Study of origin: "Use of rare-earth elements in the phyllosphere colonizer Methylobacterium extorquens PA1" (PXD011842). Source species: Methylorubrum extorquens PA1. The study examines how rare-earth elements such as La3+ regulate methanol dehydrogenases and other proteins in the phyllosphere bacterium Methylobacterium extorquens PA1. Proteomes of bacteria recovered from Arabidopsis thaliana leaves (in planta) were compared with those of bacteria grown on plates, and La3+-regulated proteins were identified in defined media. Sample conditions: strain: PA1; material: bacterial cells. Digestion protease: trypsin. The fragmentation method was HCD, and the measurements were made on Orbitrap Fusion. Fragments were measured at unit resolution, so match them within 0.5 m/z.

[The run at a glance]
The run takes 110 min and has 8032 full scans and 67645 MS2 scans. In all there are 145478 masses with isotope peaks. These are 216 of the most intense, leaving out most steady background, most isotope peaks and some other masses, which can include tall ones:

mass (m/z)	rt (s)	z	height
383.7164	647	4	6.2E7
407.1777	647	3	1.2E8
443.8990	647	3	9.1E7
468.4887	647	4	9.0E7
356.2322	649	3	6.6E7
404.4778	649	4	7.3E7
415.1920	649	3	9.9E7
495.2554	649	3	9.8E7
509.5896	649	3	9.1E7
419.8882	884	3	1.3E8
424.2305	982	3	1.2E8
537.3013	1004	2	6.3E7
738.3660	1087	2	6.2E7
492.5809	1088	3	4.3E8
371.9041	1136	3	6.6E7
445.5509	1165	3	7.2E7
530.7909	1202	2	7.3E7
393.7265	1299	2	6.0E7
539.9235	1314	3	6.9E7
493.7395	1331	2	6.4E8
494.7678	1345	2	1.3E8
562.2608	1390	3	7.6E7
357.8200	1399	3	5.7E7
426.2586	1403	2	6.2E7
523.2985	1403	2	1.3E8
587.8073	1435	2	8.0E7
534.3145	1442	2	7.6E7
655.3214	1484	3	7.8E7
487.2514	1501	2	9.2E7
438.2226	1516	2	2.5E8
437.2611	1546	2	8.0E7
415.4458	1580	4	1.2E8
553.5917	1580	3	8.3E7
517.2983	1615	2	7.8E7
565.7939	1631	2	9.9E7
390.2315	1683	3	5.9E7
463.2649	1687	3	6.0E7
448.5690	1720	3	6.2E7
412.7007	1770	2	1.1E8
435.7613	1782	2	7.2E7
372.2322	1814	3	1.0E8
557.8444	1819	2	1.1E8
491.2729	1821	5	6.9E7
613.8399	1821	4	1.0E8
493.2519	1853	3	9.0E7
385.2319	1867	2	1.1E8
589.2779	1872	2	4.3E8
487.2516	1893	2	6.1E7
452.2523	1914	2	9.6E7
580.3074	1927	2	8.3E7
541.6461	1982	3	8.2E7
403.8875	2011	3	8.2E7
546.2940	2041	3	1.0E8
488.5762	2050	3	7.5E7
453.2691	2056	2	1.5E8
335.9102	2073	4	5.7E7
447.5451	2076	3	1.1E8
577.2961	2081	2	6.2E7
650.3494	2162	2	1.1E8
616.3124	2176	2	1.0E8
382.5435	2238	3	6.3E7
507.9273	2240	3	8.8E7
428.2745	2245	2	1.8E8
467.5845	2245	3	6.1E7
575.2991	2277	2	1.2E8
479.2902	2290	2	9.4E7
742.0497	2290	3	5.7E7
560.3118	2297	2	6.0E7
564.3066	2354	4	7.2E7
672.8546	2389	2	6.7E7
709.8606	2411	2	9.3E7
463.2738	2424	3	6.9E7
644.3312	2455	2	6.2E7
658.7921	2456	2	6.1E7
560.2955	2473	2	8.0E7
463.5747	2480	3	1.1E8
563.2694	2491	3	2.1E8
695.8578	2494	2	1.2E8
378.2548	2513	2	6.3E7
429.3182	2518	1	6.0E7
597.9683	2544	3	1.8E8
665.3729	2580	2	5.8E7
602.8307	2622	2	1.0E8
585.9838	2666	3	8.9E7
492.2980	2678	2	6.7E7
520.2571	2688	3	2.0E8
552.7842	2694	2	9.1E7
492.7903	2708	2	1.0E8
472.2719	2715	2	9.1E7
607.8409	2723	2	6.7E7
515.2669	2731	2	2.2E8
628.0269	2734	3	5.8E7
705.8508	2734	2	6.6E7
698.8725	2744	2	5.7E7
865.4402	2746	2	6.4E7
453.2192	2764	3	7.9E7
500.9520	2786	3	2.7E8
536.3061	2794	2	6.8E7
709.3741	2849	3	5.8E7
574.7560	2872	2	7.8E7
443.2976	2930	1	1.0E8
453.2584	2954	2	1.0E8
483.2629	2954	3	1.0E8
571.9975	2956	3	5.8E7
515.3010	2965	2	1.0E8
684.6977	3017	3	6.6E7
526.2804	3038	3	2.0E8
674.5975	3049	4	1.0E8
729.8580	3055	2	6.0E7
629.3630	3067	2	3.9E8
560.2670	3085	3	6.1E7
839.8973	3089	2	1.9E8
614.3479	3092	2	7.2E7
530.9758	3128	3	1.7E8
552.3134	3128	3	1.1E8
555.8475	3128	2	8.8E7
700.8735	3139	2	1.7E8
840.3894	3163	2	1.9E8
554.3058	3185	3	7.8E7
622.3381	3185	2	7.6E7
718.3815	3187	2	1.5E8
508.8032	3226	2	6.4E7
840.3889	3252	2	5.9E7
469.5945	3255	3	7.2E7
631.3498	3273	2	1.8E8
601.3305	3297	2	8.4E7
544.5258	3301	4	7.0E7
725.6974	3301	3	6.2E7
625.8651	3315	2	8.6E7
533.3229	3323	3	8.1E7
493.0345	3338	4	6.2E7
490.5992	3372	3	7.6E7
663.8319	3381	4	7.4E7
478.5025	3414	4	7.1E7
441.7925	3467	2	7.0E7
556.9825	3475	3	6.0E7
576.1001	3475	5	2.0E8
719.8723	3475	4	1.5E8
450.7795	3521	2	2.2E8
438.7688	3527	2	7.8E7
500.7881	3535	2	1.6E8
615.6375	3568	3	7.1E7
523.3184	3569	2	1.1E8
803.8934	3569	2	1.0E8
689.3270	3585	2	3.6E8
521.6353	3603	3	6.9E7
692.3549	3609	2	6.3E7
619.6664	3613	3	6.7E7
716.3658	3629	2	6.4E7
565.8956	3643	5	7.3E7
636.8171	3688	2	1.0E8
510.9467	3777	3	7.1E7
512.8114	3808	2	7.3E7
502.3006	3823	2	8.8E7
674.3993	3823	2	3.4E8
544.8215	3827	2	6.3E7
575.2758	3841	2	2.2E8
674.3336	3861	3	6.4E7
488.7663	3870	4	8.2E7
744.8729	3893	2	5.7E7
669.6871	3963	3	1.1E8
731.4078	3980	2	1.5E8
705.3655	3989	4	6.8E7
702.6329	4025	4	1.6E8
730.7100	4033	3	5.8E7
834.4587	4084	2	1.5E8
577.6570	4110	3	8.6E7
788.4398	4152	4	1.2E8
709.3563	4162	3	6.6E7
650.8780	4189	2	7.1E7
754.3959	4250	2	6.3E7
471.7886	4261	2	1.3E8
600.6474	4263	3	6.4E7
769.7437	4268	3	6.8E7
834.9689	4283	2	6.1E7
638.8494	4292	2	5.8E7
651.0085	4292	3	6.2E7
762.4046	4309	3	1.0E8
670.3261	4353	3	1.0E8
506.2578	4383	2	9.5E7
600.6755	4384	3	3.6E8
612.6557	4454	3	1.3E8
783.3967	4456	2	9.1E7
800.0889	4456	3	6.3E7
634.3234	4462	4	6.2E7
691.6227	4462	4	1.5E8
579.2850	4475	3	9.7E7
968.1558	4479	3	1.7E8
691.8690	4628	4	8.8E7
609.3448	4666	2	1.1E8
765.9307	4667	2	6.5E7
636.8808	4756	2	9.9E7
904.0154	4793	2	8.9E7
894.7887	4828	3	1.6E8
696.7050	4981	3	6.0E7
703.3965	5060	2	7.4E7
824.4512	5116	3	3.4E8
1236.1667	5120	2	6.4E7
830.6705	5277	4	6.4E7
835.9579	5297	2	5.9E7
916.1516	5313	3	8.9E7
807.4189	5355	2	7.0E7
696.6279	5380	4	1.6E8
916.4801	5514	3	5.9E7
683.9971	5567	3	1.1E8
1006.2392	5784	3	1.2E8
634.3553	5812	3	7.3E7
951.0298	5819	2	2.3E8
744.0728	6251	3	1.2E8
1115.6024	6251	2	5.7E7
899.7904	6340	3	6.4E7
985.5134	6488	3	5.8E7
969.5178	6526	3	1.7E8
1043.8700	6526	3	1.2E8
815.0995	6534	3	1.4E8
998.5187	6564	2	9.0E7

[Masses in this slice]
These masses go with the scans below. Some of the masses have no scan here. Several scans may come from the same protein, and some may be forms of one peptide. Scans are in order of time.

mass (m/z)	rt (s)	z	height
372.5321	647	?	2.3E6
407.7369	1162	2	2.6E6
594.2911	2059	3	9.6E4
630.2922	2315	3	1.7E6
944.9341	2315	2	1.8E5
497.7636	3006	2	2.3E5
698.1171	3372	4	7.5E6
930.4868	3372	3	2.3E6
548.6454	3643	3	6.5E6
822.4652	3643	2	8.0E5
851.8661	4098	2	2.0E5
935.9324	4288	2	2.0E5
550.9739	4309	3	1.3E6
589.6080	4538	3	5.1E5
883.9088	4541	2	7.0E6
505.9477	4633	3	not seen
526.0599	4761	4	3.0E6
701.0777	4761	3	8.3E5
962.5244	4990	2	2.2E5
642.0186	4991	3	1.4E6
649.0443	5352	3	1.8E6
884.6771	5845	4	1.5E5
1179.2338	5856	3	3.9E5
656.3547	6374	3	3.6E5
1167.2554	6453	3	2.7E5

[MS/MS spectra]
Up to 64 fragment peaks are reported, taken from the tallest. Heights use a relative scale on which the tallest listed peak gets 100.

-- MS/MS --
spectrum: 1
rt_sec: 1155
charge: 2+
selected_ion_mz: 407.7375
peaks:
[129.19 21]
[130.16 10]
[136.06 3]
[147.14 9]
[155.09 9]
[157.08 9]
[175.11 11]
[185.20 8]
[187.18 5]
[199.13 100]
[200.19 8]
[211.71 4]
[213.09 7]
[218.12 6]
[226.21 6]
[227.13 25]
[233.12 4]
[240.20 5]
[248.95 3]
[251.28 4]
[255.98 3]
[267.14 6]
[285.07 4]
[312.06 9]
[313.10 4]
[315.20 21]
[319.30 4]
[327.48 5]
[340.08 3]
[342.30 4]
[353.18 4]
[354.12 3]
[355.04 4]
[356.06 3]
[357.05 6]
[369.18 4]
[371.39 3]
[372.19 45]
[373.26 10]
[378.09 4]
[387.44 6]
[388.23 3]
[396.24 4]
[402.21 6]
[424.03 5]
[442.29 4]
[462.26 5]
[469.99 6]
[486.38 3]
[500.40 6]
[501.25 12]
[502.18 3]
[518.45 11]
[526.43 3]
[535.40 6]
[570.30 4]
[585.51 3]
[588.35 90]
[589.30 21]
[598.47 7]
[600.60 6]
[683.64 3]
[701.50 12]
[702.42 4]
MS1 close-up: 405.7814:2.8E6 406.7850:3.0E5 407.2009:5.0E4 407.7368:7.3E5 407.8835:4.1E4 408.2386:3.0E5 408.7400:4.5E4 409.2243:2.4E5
Top candidate: LLSEGPAK, 99%
Peak annotations: 147.14: y1+; 218.12: y2+; 315.20: y3+; 372.19: y4+; 501.25: y5+; 588.35: y6+; 701.50: y7+; 227.13: b2+; 500.40: b5+; 129.19: y1-H2O+; 570.30: y6-H2O+; 199.13: a2+; 373.26: y4+ isotope; 502.18: y5+ isotope; 589.30: y6+ isotope; 702.42: y7+ isotope

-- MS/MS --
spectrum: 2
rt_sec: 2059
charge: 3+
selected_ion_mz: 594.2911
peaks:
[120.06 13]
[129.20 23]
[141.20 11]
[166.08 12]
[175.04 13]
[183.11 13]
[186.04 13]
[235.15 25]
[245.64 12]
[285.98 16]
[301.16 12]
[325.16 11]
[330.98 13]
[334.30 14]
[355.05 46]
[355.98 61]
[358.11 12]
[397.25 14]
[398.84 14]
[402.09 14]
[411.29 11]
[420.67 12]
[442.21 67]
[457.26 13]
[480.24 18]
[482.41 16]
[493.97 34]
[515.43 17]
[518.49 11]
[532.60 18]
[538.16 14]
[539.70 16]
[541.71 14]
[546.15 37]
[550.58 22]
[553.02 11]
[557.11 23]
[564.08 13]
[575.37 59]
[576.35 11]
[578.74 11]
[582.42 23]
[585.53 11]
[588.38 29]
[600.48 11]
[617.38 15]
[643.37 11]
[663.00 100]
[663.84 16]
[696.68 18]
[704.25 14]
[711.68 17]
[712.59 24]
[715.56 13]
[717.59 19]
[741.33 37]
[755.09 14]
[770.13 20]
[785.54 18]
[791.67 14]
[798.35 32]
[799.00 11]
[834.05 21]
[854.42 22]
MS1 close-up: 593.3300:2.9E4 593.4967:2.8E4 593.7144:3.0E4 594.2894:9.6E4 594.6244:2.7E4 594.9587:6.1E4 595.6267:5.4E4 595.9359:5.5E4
Top candidate: GGADGVHLDRADEEALR, 99%
Peak annotations: 175.04: y1+; 617.38: y5+; 480.24: y8++; 663.00: y11++; 442.21: y11+++; 712.59: y12++; 741.33: y13++; 798.35: y14++; 834.05: y15++; 575.37: y16+++; 186.04: b3+; 301.16: b4+; 358.11: b5+; 457.26: b6+

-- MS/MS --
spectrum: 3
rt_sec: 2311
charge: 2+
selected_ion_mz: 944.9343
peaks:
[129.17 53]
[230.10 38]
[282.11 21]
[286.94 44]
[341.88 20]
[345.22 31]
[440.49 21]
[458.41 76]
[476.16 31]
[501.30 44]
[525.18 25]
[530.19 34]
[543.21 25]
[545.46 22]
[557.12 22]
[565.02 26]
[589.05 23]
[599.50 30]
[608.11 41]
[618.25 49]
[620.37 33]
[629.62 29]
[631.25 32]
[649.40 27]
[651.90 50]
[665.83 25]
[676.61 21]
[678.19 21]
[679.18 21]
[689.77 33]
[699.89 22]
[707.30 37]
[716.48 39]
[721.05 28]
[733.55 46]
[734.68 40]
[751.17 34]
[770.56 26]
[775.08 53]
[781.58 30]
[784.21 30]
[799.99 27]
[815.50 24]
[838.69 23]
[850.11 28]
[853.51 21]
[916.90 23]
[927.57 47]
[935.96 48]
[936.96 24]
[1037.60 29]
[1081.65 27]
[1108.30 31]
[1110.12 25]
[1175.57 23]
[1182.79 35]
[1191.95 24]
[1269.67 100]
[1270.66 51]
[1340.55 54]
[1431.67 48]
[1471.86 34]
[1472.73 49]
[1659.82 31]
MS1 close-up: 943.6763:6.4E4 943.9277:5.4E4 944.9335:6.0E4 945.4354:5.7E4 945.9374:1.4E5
Top candidate: TKGMMASTNDAYC[Carbamidomethyl]PTLK, 99%
Peak annotations: 458.41: y4+; 618.25: y5+; 781.58: y6+; 1081.65: y9+; 1182.79: y10+; 1269.67: y11+; 1340.55: y12+; 1471.86: y13+; 1659.82: y15+; 230.10: b2+; 620.37: b6+; 707.30: b7+; 1037.60: b10+; 1108.30: b11+; 1431.67: b13+; 716.48: b13++; 815.50: b15++; 129.17: y1-H2O+; 440.49: y4-H2O+; 935.96: precursor-H2O++; 1270.66: y11+ isotope

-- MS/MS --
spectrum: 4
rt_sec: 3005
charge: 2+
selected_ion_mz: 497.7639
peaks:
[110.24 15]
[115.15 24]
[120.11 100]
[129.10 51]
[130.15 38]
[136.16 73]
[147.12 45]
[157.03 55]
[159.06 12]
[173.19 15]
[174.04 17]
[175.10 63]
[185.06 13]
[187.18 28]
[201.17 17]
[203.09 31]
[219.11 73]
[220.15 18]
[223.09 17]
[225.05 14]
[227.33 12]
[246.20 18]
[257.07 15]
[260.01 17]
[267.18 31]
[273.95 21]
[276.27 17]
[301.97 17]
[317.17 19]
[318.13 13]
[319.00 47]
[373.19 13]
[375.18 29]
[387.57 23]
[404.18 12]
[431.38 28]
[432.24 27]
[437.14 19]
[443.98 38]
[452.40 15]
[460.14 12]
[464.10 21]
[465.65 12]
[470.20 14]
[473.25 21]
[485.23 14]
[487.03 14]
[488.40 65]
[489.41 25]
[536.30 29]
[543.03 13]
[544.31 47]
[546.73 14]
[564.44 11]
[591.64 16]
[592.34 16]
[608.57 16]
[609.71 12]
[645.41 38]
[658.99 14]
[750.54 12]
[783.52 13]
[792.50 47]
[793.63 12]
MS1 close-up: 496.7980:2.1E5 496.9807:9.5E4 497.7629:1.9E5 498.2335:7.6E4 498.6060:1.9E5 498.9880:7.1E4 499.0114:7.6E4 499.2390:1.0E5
Top candidate: SDFTLNGIK, 99%
Peak annotations: 147.12: y1+; 317.17: y3+; 431.38: y4+; 544.31: y5+; 645.41: y6+; 792.50: y7+; 203.09: b2+; 129.10: y1-H2O+; 185.06: b2-H2O+; 175.10: a2+; 120.11: imm. F; 793.63: y7+ isotope

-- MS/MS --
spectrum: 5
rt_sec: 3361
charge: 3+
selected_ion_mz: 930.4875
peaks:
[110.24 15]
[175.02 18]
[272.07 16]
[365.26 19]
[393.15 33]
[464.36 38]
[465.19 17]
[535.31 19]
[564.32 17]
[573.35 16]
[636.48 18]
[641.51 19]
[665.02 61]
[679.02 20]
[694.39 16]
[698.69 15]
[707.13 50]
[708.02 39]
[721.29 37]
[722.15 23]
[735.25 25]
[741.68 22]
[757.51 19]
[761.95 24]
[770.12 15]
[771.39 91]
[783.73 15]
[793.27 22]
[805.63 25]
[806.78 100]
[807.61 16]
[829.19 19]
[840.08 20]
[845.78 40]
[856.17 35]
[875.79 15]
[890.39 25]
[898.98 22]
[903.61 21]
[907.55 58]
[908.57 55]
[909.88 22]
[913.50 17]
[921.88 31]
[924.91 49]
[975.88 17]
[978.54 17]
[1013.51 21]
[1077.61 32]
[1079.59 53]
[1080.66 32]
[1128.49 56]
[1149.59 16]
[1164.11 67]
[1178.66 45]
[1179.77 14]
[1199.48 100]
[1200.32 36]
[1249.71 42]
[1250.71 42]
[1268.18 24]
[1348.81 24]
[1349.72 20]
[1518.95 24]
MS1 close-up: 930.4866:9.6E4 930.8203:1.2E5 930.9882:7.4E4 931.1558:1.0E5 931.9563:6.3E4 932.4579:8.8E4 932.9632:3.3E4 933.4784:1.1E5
Top candidate: AALHAATEIGAQHGLVAVTAGNYGGNLGR, 99%
Peak annotations: 573.35: y6+; 907.55: y9+; 978.54: y10+; 1079.59: y11+; 1178.66: y12+; 1249.71: y13+; 1348.81: y14+; 1518.95: y16+; 1013.51: y21++; 1077.61: y22++; 1128.49: y23++; 1199.48: y25++; 845.78: y26+++; 393.15: b4+; 464.36: b5+; 535.31: b6+; 665.02: b14++; 721.29: b15++; 771.39: b16++; 806.78: b17++; 856.17: b18++; 890.39: y9-NH3+; 761.95: b16-H2O++; 365.26: a4+; 636.48: b7+ or b13++; 924.91: precursor-H2O+++; 110.24: imm. H; 1080.66: y11+ isotope; 1179.77: y12+ isotope; 1250.71: y13+ isotope; 1349.72: y14+ isotope

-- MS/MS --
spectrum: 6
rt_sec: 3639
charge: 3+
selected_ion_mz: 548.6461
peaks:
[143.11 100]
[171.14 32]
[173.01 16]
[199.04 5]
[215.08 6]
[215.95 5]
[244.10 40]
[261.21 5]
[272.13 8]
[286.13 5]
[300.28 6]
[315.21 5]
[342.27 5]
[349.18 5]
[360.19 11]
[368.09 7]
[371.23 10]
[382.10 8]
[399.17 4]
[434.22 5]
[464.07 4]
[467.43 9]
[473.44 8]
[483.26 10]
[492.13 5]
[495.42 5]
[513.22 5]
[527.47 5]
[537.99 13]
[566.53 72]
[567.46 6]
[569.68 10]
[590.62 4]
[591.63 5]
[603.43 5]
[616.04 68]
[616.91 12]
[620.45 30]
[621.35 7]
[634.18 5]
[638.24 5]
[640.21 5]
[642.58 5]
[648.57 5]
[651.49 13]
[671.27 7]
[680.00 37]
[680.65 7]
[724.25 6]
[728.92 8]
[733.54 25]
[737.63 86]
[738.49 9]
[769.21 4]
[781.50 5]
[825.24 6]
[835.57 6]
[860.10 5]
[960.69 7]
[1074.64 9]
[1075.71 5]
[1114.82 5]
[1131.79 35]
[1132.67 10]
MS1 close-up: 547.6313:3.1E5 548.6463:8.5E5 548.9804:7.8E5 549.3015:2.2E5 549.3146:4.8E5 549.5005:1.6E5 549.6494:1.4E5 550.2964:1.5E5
Top candidate: AVDGAVGGGNLLFLGRK, 99%
Peak annotations: 360.19: y3+; 473.44: y4+; 620.45: y5+; 733.54: y6+; 960.69: y8+; 1074.64: y10+; 537.99: y10++; 1131.79: y11+; 566.53: y11++; 616.04: y12++; 651.49: y13++; 680.00: y14++; 737.63: y15++; 171.14: b2+; 286.13: b3+; 342.27: y3-H2O+; 603.43: y5-NH3+; 143.11: a2+; 621.35: y5+ isotope; 1075.71: y10+ isotope; 1132.67: y11+ isotope

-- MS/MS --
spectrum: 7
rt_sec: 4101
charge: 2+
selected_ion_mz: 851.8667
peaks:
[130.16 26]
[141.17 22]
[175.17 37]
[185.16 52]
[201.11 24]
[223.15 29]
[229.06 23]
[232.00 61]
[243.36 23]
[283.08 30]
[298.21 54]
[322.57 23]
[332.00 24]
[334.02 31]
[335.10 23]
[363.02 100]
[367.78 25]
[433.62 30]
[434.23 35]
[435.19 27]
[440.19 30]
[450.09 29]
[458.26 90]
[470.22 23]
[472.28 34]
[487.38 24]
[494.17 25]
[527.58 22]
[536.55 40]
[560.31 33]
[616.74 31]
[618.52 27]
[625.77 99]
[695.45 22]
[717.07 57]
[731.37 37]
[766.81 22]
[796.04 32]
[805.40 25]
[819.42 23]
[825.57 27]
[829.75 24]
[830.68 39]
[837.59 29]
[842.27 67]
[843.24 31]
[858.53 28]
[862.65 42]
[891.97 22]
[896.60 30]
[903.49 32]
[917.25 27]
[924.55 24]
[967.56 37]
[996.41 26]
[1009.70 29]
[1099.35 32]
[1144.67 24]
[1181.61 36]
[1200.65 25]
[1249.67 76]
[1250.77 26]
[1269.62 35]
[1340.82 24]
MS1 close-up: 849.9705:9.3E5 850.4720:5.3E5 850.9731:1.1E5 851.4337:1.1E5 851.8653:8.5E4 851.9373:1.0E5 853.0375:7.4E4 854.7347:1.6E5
Top candidate: [Carbamyl]-GMMASTNDAYC[Carbamidomethyl]PTLK, 40% or other, 60%
Peak annotations: 458.26: y4+; 618.52: y5+; 967.56: y8+; 1269.62: y11+; 1340.82: y12+; 232.00: b2+; 363.02: b3+; 434.23: b4+; 130.16: y1-NH3+

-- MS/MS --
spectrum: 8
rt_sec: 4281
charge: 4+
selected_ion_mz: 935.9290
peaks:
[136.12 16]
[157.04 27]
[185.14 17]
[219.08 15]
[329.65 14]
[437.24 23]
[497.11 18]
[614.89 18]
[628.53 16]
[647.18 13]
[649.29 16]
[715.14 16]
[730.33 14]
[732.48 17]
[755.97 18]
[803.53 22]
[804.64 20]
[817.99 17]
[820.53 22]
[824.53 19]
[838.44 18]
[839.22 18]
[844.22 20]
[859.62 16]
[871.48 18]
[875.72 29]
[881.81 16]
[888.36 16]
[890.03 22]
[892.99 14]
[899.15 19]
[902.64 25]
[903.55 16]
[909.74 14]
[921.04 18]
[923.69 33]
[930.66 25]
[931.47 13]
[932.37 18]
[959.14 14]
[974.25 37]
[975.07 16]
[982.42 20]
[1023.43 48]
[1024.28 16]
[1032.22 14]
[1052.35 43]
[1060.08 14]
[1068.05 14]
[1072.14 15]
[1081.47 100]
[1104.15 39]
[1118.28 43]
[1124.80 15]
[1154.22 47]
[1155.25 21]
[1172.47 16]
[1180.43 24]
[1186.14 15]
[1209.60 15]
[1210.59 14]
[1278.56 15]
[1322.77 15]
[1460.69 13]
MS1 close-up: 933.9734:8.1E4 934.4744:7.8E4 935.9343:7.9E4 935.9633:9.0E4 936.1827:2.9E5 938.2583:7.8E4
Top candidate: IAGEQ[Deamidated]SSFDYATYTAC[Carbamidomethyl]EPC[Carbamidomethyl]KDHPETPPLWQIK, 20% or IAGEQSSFDYATYTAC[Carbamidomethyl]EPC[Carbamidomethyl]KDHPETPPLWQ[Deamidated]IK, 5% or IAGEQSSFDYATYTAC[Carbamidomethyl]EPC[Carbamidomethyl]KDHPETPPLWQIK at M+1, 5% or other, 70%
Peak annotations, assuming the first: 982.42: y8+; 923.69: y15++; 1154.22: y19++; 974.25: y24+++; 1023.43: y25+++; 1052.35: y26+++; 185.14: b2+; 157.04: a2+; 881.81: y22+++ or y7+; 1068.05: y17++ or b19-H2O++; 1081.47: y27+++ or b10-H2O+; 1460.69: y12+ or y24++; 136.12: imm. Y

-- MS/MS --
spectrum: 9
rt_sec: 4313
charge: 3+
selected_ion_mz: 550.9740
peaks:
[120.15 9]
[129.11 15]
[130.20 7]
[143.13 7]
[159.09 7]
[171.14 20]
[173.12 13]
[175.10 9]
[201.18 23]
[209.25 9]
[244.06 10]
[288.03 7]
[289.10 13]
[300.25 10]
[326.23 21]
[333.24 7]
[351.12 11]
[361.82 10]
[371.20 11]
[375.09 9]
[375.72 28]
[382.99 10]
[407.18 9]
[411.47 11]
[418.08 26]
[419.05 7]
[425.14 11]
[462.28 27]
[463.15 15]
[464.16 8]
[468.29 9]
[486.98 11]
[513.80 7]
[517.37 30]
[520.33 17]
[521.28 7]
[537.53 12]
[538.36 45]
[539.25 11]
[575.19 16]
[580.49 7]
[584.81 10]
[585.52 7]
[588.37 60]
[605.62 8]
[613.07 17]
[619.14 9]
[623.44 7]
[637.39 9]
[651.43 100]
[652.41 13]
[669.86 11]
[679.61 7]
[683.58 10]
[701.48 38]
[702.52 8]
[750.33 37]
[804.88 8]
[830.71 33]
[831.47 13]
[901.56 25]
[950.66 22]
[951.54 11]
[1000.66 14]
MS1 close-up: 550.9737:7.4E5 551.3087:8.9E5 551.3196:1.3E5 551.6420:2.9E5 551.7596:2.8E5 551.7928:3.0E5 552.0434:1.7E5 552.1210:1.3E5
Top candidate: HADTLIVAEIAVEAAK, 99%
Peak annotations: 289.10: y3+; 517.37: y5+; 588.37: y6+; 701.48: y7+; 830.71: y8+; 901.56: y9+; 1000.66: y10+; 209.25: b2+; 425.14: b4+; 538.36: b5+; 651.43: b6+; 326.23: b6++; 750.33: b7+; 375.72: b7++; 411.47: b8++; 950.66: b9+; 129.11: y1-H2O+; 201.18: y2-NH3+; 407.18: b4-H2O+; 520.33: b5-H2O+; 623.44: a6+; 521.28: b5-H2O+ isotope; 539.25: b5+ isotope; 652.41: b6+ isotope; 702.52: y7+ isotope; 951.54: b9+ isotope

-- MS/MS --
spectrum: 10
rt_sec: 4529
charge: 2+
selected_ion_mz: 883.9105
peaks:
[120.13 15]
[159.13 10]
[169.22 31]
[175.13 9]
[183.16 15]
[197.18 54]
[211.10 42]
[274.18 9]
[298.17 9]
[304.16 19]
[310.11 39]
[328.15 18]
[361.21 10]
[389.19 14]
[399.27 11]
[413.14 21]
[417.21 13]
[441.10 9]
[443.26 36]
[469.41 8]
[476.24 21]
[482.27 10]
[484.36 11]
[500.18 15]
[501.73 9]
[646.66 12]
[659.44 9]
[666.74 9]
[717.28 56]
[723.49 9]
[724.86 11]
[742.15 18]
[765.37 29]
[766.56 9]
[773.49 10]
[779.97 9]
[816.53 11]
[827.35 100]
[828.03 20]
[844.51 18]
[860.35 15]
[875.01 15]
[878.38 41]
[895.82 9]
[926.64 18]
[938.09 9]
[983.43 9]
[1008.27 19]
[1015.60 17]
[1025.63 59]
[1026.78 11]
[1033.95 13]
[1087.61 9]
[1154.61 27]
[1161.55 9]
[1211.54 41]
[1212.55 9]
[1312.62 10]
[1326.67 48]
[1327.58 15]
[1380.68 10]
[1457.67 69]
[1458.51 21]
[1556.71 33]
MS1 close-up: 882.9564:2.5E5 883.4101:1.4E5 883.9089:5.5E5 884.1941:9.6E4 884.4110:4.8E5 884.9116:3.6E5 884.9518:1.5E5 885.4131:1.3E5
Top candidate: IPVMDGEFLC[Carbamidomethyl]EDSVR, 99%
Peak annotations: 175.13: y1+; 274.18: y2+; 361.21: y3+; 476.24: y4+; 765.37: y6+; 878.38: y7+; 1025.63: y8+; 1154.61: y9+; 1211.54: y10+; 1326.67: y11+; 1457.67: y12+; 1556.71: y13+; 827.35: y14++; 211.10: b2+; 310.11: b3+; 441.10: b4+; 860.35: y7-H2O+; 183.16: a2+; 413.14: a4+; 875.01: precursor-H2O++; 120.13: imm. F; 766.56: y6+ isotope; 1026.78: y8+ isotope; 1212.55: y10+ isotope; 1327.58: y11+ isotope; 1458.51: y12+ isotope

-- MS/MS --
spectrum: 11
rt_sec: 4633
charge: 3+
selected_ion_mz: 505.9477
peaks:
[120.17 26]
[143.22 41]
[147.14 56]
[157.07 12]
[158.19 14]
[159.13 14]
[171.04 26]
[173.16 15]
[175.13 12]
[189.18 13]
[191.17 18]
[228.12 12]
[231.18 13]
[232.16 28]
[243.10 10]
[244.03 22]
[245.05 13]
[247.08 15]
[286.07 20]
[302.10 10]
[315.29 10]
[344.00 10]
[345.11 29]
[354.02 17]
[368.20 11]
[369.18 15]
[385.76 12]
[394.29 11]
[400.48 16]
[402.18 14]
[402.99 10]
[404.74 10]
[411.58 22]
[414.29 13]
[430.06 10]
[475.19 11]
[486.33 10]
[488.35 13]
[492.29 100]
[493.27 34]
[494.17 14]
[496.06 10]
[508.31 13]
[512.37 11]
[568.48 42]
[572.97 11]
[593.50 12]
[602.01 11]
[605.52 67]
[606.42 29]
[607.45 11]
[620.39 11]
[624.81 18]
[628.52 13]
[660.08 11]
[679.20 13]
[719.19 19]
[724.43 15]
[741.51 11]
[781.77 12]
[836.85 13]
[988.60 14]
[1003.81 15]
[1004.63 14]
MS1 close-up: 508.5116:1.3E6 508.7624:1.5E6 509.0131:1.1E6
Against scan 6, the neutral mass is about 128.10 Da lighter. Recurring here: scan 6's b2+ and b3+. Shifted by that mass: scan 6's y3+ to 232.16 (y2+ here), y4+ to 345.11 (y3+ here), y5+ to 492.29 (y4+ here), y6+ to 605.52 (y5+ here).
Top candidate: AVDGAVGGGNLLFLGR, 99%
Peak annotations: 175.13: y1+; 232.16: y2+; 345.11: y3+; 492.29: y4+; 605.52: y5+; 171.04: b2+; 286.07: b3+; 414.29: b5+; 157.07: y1-H2O+; 143.22: a2+; 120.17: imm. F; 493.27: y4+ isotope; 606.42: y5+ isotope

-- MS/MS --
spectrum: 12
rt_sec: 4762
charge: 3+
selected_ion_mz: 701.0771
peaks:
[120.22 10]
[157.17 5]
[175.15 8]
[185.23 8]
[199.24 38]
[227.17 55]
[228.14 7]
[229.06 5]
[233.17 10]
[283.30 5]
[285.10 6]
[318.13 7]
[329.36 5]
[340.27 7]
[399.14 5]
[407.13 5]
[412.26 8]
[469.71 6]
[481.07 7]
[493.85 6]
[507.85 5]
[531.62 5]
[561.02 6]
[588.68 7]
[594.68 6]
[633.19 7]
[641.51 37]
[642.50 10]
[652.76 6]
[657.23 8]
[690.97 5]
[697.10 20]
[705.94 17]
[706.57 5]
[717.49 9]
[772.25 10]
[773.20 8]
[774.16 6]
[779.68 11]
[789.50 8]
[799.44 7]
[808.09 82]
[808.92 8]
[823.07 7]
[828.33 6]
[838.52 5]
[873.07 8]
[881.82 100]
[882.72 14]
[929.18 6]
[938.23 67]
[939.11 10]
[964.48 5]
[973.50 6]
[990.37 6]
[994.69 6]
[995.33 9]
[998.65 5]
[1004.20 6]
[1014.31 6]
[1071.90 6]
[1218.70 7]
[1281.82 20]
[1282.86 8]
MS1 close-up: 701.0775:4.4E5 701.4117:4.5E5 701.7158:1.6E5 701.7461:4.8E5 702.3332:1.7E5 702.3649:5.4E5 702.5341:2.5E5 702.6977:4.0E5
Top candidate: ILLFGFEPNGLKDQLLKR, 99%
Peak annotations: 175.15: y1+; 329.36: y5++; 772.25: y6+; 1281.82: y11+; 641.51: y11++; 705.94: y12++; 779.68: y13++; 808.09: y14++; 881.82: y15++; 938.23: y16++; 994.69: y17++; 227.17: b2+; 340.27: b3+; 157.17: y1-H2O+; 697.10: y12-H2O++; 199.24: a2+; 657.23: y5+ or b12-NH3++; 120.22: imm. F; 1282.86: y11+ isotope

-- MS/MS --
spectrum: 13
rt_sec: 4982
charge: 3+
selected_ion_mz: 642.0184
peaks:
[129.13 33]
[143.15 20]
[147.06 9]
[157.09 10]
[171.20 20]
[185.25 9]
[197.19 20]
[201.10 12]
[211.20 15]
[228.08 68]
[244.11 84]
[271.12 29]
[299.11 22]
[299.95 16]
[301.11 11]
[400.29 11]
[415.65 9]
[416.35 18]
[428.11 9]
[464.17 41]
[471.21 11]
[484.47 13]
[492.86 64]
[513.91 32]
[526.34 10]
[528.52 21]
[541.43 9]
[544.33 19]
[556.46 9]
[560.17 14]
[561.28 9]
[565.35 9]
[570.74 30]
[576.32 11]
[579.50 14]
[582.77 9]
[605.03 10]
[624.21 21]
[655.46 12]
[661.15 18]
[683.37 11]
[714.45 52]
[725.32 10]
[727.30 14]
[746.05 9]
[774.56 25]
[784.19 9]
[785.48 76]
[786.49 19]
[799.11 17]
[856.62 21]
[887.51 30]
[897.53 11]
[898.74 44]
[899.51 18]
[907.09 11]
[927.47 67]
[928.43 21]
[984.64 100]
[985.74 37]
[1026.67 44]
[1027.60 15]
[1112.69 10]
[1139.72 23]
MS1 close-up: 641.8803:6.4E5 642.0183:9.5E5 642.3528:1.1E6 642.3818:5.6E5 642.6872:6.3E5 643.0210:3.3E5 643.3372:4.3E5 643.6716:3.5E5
Top candidate: KLGEEAVEAVIAAVQGDPK, 99%
Peak annotations: 147.06: y1+; 244.11: y2+; 416.35: y4+; 544.33: y5+; 714.45: y7+; 785.48: y8+; 299.11: b3+; 727.30: b7+; 856.62: b8+; 927.47: b9+; 464.17: b9++; 1026.67: b10+; 513.91: b10++; 1139.72: b11+; 570.74: b11++; 129.13: y1-H2O+; 746.05: b15-H2O++; 774.56: b16-H2O++; 898.74: y18++ or y9+; 786.49: y8+ isotope; 928.43: b9+ isotope; 1027.60: b10+ isotope

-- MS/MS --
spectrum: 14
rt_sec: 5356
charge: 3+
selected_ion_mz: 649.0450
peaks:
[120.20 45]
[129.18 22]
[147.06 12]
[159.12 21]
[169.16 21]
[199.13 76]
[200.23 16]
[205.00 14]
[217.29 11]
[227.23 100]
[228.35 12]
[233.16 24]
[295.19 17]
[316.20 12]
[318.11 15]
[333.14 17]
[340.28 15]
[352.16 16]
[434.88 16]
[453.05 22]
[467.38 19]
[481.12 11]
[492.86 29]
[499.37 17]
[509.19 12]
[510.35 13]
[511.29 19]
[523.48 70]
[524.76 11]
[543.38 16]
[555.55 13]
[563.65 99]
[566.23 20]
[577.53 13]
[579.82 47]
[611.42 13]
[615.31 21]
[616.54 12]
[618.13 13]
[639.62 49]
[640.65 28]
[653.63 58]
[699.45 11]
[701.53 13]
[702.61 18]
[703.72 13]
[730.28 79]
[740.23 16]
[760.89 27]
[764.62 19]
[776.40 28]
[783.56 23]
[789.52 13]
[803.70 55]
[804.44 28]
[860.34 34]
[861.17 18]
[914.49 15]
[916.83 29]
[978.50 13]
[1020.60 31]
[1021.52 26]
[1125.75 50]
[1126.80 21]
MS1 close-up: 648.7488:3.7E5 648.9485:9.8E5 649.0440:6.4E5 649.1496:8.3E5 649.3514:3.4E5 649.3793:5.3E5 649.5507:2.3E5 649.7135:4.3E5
Relative to scan 12, this peptide measures about 156.10 Da lighter. The peaks in common include that scan's b2+ and b3+. Shifted by that mass, divided by the ion's charge: scan 12's y11+ to 1125.75 (y10+ here), y11++ to 563.65 (y10++ here), y13++ to 701.53 (y12++ here), y14++ to 730.28 (y13++ here), y15++ to 803.70 (y14++ here).
Top candidate: ILLFGFEPNGLKDQLLK, 99%
Peak annotations: 147.06: y1+; 914.49: y8+; 1125.75: y10+; 563.65: y10++; 701.53: y12++; 730.28: y13++; 803.70: y14++; 860.34: y15++; 916.83: y16++; 227.23: b2+; 340.28: b3+; 129.18: y1-H2O+; 199.13: a2+; 120.20: imm. F; 1126.80: y10+ isotope

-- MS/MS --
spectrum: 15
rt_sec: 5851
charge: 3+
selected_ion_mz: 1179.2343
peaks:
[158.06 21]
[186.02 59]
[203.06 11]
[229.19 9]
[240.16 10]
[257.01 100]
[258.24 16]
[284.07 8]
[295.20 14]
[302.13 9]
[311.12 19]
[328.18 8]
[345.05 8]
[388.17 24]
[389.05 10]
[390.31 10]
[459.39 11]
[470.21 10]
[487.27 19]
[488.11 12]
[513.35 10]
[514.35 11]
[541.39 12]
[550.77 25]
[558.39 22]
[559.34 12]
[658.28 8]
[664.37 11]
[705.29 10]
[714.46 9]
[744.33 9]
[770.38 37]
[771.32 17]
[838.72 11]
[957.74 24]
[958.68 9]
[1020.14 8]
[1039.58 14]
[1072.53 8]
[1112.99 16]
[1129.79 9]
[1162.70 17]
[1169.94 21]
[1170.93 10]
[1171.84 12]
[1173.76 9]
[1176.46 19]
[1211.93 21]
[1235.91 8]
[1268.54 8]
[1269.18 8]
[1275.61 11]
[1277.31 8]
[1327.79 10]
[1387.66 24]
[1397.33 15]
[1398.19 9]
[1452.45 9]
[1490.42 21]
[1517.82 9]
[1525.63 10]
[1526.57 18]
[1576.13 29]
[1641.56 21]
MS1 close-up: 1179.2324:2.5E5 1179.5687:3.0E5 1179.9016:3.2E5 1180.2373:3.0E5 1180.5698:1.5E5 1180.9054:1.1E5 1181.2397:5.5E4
Top candidate: NAAMVAGETGVDYLMVGGLFPDGVAPDAEEVRER, 90%
Peak annotations: 550.77: y9++; 1327.79: y12+; 664.37: y12++; 770.38: y14++; 957.74: y18++; 1072.53: y20++; 1268.54: y23++; 1525.63: y29++; 186.02: b2+; 257.01: b3+; 388.17: b4+; 487.27: b5+; 558.39: b6+; 744.33: b8+; 240.16: b3-NH3+; 470.21: b5-NH3+; 229.19: a3+; 158.06: a2+ or y1-NH3+; 541.39: y4-H2O+ or b6-NH3+

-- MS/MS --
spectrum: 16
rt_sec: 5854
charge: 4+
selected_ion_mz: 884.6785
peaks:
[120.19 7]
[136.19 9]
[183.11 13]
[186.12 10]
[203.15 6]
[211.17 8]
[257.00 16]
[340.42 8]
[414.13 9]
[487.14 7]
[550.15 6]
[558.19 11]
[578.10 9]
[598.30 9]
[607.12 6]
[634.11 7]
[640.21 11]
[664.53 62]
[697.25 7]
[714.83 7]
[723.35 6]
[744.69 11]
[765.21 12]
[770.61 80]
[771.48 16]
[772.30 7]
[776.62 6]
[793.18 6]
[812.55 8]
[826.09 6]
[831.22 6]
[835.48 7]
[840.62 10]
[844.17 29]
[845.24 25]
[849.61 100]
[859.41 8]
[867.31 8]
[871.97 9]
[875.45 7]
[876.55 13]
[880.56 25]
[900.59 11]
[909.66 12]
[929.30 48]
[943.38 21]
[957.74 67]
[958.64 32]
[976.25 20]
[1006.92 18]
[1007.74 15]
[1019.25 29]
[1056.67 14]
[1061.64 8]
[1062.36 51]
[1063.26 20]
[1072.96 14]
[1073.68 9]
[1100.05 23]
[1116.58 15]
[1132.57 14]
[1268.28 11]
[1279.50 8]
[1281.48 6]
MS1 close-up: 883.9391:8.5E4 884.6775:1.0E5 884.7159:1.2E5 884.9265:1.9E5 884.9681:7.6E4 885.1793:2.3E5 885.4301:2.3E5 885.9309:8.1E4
The same neutral mass as scan 15, in a different charge state and at about the same time. Shared peaks include scan 15's b3+, b5+, b6+, y12++, y14++, y18++, y20++ and y23++.
Top candidate: NAAMVAGETGVDYLMVGGLFPDGVAPDAEEVRER, 99%
Peak annotations: 664.53: y12++; 770.61: y14++; 900.59: y16++; 929.30: y17++; 957.74: y18++; 1006.92: y19++; 1072.96: y20++; 1268.28: y23++; 186.12: b2+; 257.00: b3+; 487.14: b5+; 558.19: b6+; 1116.58: b12+; 1279.50: b13+; 640.21: b13++; 840.62: b17++; 598.30: b7-NH3+; 831.22: b17-H2O++; 136.19: imm. Y

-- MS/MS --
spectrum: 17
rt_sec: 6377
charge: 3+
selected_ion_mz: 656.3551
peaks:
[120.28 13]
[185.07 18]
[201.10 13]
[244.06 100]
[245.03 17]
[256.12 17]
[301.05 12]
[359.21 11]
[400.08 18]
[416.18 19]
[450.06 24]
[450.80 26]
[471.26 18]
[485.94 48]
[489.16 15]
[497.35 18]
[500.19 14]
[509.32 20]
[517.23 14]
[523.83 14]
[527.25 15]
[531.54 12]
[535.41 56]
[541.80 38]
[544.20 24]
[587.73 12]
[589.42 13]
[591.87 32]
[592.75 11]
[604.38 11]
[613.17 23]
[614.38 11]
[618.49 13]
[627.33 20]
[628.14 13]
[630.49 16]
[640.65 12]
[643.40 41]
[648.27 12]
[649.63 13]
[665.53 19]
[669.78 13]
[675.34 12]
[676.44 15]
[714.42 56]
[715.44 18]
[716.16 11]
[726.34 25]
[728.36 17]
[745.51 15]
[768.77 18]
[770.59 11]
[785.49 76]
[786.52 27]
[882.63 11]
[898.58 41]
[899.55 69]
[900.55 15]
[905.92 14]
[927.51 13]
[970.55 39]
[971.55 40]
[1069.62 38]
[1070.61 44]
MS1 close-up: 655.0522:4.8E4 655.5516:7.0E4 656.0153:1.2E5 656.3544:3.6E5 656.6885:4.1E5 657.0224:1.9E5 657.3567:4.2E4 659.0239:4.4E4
Compared with scan 13, this peptide measures about 43.01 Da heavier. Recurring here: scan 13's y2+, y4+, y5+, y7+ and y8+. Shifted by that mass, divided by the ion's charge: that scan's b7+ to 770.59, b8+ to 899.55, b9+ to 970.55, b9++ to 485.94, b10+ to 1069.62.
Top candidate: [Carbamyl]-KLGEEAVEAVIAAVQGDPK, 55% or other, 45%
Peak annotations: 244.06: y2+; 359.21: y3+; 416.18: y4+; 544.20: y5+; 643.40: y6+; 714.42: y7+; 785.49: y8+; 450.06: y9++; 471.26: b4+; 770.59: b7+; 899.55: b8+; 970.55: b9+; 485.94: b9++; 1069.62: b10+; 591.87: b11++; 627.33: b12++; 618.49: b12-H2O++; 898.58: y9+ or y18++; 715.44: y7+ isotope; 786.52: y8+ isotope; 900.55: b8+ isotope

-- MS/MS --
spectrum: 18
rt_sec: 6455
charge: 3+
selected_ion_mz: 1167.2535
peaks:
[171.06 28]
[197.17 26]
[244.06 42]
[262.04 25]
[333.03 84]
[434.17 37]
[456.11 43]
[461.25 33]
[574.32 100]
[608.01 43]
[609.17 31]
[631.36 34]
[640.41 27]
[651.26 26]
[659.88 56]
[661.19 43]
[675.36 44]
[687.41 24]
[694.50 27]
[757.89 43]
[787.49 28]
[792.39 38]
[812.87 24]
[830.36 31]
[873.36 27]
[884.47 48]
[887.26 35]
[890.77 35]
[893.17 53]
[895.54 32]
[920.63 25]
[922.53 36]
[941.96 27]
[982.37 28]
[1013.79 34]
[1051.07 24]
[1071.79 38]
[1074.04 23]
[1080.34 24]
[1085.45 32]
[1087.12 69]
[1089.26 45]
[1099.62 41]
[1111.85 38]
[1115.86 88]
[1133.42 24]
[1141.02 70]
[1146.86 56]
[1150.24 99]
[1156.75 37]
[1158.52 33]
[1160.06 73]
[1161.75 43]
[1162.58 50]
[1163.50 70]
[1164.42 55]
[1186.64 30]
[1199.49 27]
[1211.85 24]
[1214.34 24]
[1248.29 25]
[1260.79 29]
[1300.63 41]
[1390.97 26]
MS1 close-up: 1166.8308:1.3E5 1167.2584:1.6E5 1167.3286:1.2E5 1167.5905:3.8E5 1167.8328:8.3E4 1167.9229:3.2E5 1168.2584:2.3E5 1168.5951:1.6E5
Top candidate: SDFTLNGIKVEDTFAEAFDVAGTAIIVTNDTPK, 90%
Peak annotations: 244.06: y2+; 574.32: y5+; 675.36: y6+; 887.26: y8+; 1071.79: y10+; 1300.63: y13+; 884.47: b16++; 1186.64: b11-H2O+; 651.26: y13++ or b12-H2O++; 922.53: y26+++ or y18-H2O++; 1051.07: b19++ or y30+++

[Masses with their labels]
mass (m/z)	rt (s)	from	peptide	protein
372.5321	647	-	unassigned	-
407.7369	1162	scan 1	LLSEGPAK	hisE
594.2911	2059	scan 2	GGADGVHLDRADEEALR	Putative thiamine-phosphate pyrophosphorylase (TMP pyrophosphorylase) (TMP-PPase) (Thiamine-phosphate synthase) (A0A1P8QUG3)
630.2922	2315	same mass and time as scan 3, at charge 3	TKGMMASTNDAYC[Carbamidomethyl]PTLK	ffsA
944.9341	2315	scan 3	TKGMMASTNDAYC[Carbamidomethyl]PTLK	ffsA
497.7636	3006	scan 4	SDFTLNGIK	ffsA
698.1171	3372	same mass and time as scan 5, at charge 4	AALHAATEIGAQHGLVAVTAGNYGGNLGR	ffsA
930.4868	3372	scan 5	AALHAATEIGAQHGLVAVTAGNYGGNLGR	ffsA
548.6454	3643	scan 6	AVDGAVGGGNLLFLGRK	ffsA
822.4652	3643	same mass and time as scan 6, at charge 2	AVDGAVGGGNLLFLGRK	ffsA
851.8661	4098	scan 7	[Carbamyl]-GMMASTNDAYC[Carbamidomethyl]PTLK (only a guess)	ffsA, if the peptide is right
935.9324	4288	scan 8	IAGEQ[Deamidated]SSFDYATYTAC[Carbamidomethyl]EPC[Carbamidomethyl]KDHPETPPLWQIK (only a guess)	lptD, if the peptide is right
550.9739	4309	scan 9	HADTLIVAEIAVEAAK	ffsA
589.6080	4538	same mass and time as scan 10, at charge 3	IPVMDGEFLC[Carbamidomethyl]EDSVR	ffsA
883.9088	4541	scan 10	IPVMDGEFLC[Carbamidomethyl]EDSVR	ffsA
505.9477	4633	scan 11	AVDGAVGGGNLLFLGR	ffsA
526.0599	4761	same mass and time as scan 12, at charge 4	ILLFGFEPNGLKDQLLKR	ffsA
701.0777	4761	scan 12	ILLFGFEPNGLKDQLLKR	ffsA
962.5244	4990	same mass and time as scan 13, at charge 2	KLGEEAVEAVIAAVQGDPK	hisE
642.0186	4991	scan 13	KLGEEAVEAVIAAVQGDPK	hisE
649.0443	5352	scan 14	ILLFGFEPNGLKDQLLK	ffsA
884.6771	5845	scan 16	NAAMVAGETGVDYLMVGGLFPDGVAPDAEEVRER	Putative thiamine-phosphate pyrophosphorylase (TMP pyrophosphorylase) (TMP-PPase) (Thiamine-phosphate synthase) (A0A1P8QUG3)
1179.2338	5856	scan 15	NAAMVAGETGVDYLMVGGLFPDGVAPDAEEVRER	Putative thiamine-phosphate pyrophosphorylase (TMP pyrophosphorylase) (TMP-PPase) (Thiamine-phosphate synthase) (A0A1P8QUG3)
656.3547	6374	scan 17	[Carbamyl]-KLGEEAVEAVIAAVQGDPK (uncertain)	hisE, if the peptide is right
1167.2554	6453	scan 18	SDFTLNGIKVEDTFAEAFDVAGTAIIVTNDTPK	ffsA

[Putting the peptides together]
- Scans 1 and 13: 2 peptides of Phosphoribosyl-ATP pyrophosphatase (hisE, A0A2N9ARZ1, Methylorubrum extorquens). These scans cover residues 38-45 and 49-67 of its 116 residues. Scan 17 may belong here too.
- Scans 2, 15 and 16: 2 peptides of Putative thiamine-phosphate pyrophosphorylase (TMP pyrophosphorylase) (TMP-PPase) (Thiamine-phosphate synthase) (KEC54_13310, A0A1P8QUG3, Methylorubrum extorquens). These scans cover residues 93-109 and 131-164 of its 222 residues.
- Scans 3, 4, 5, 6, 9, 10, 11, 12, 14 and 18: 10 peptides of Formylmethanofuran--tetrahydromethanopterin formyltransferase (ffsA, A0ABF7PFI7, Methylorubrum extorquens). These scans cover residues 2-34, 77-94, 149-196, 220-236 and 269-297 of its 311 residues. Scan 7 may belong here too.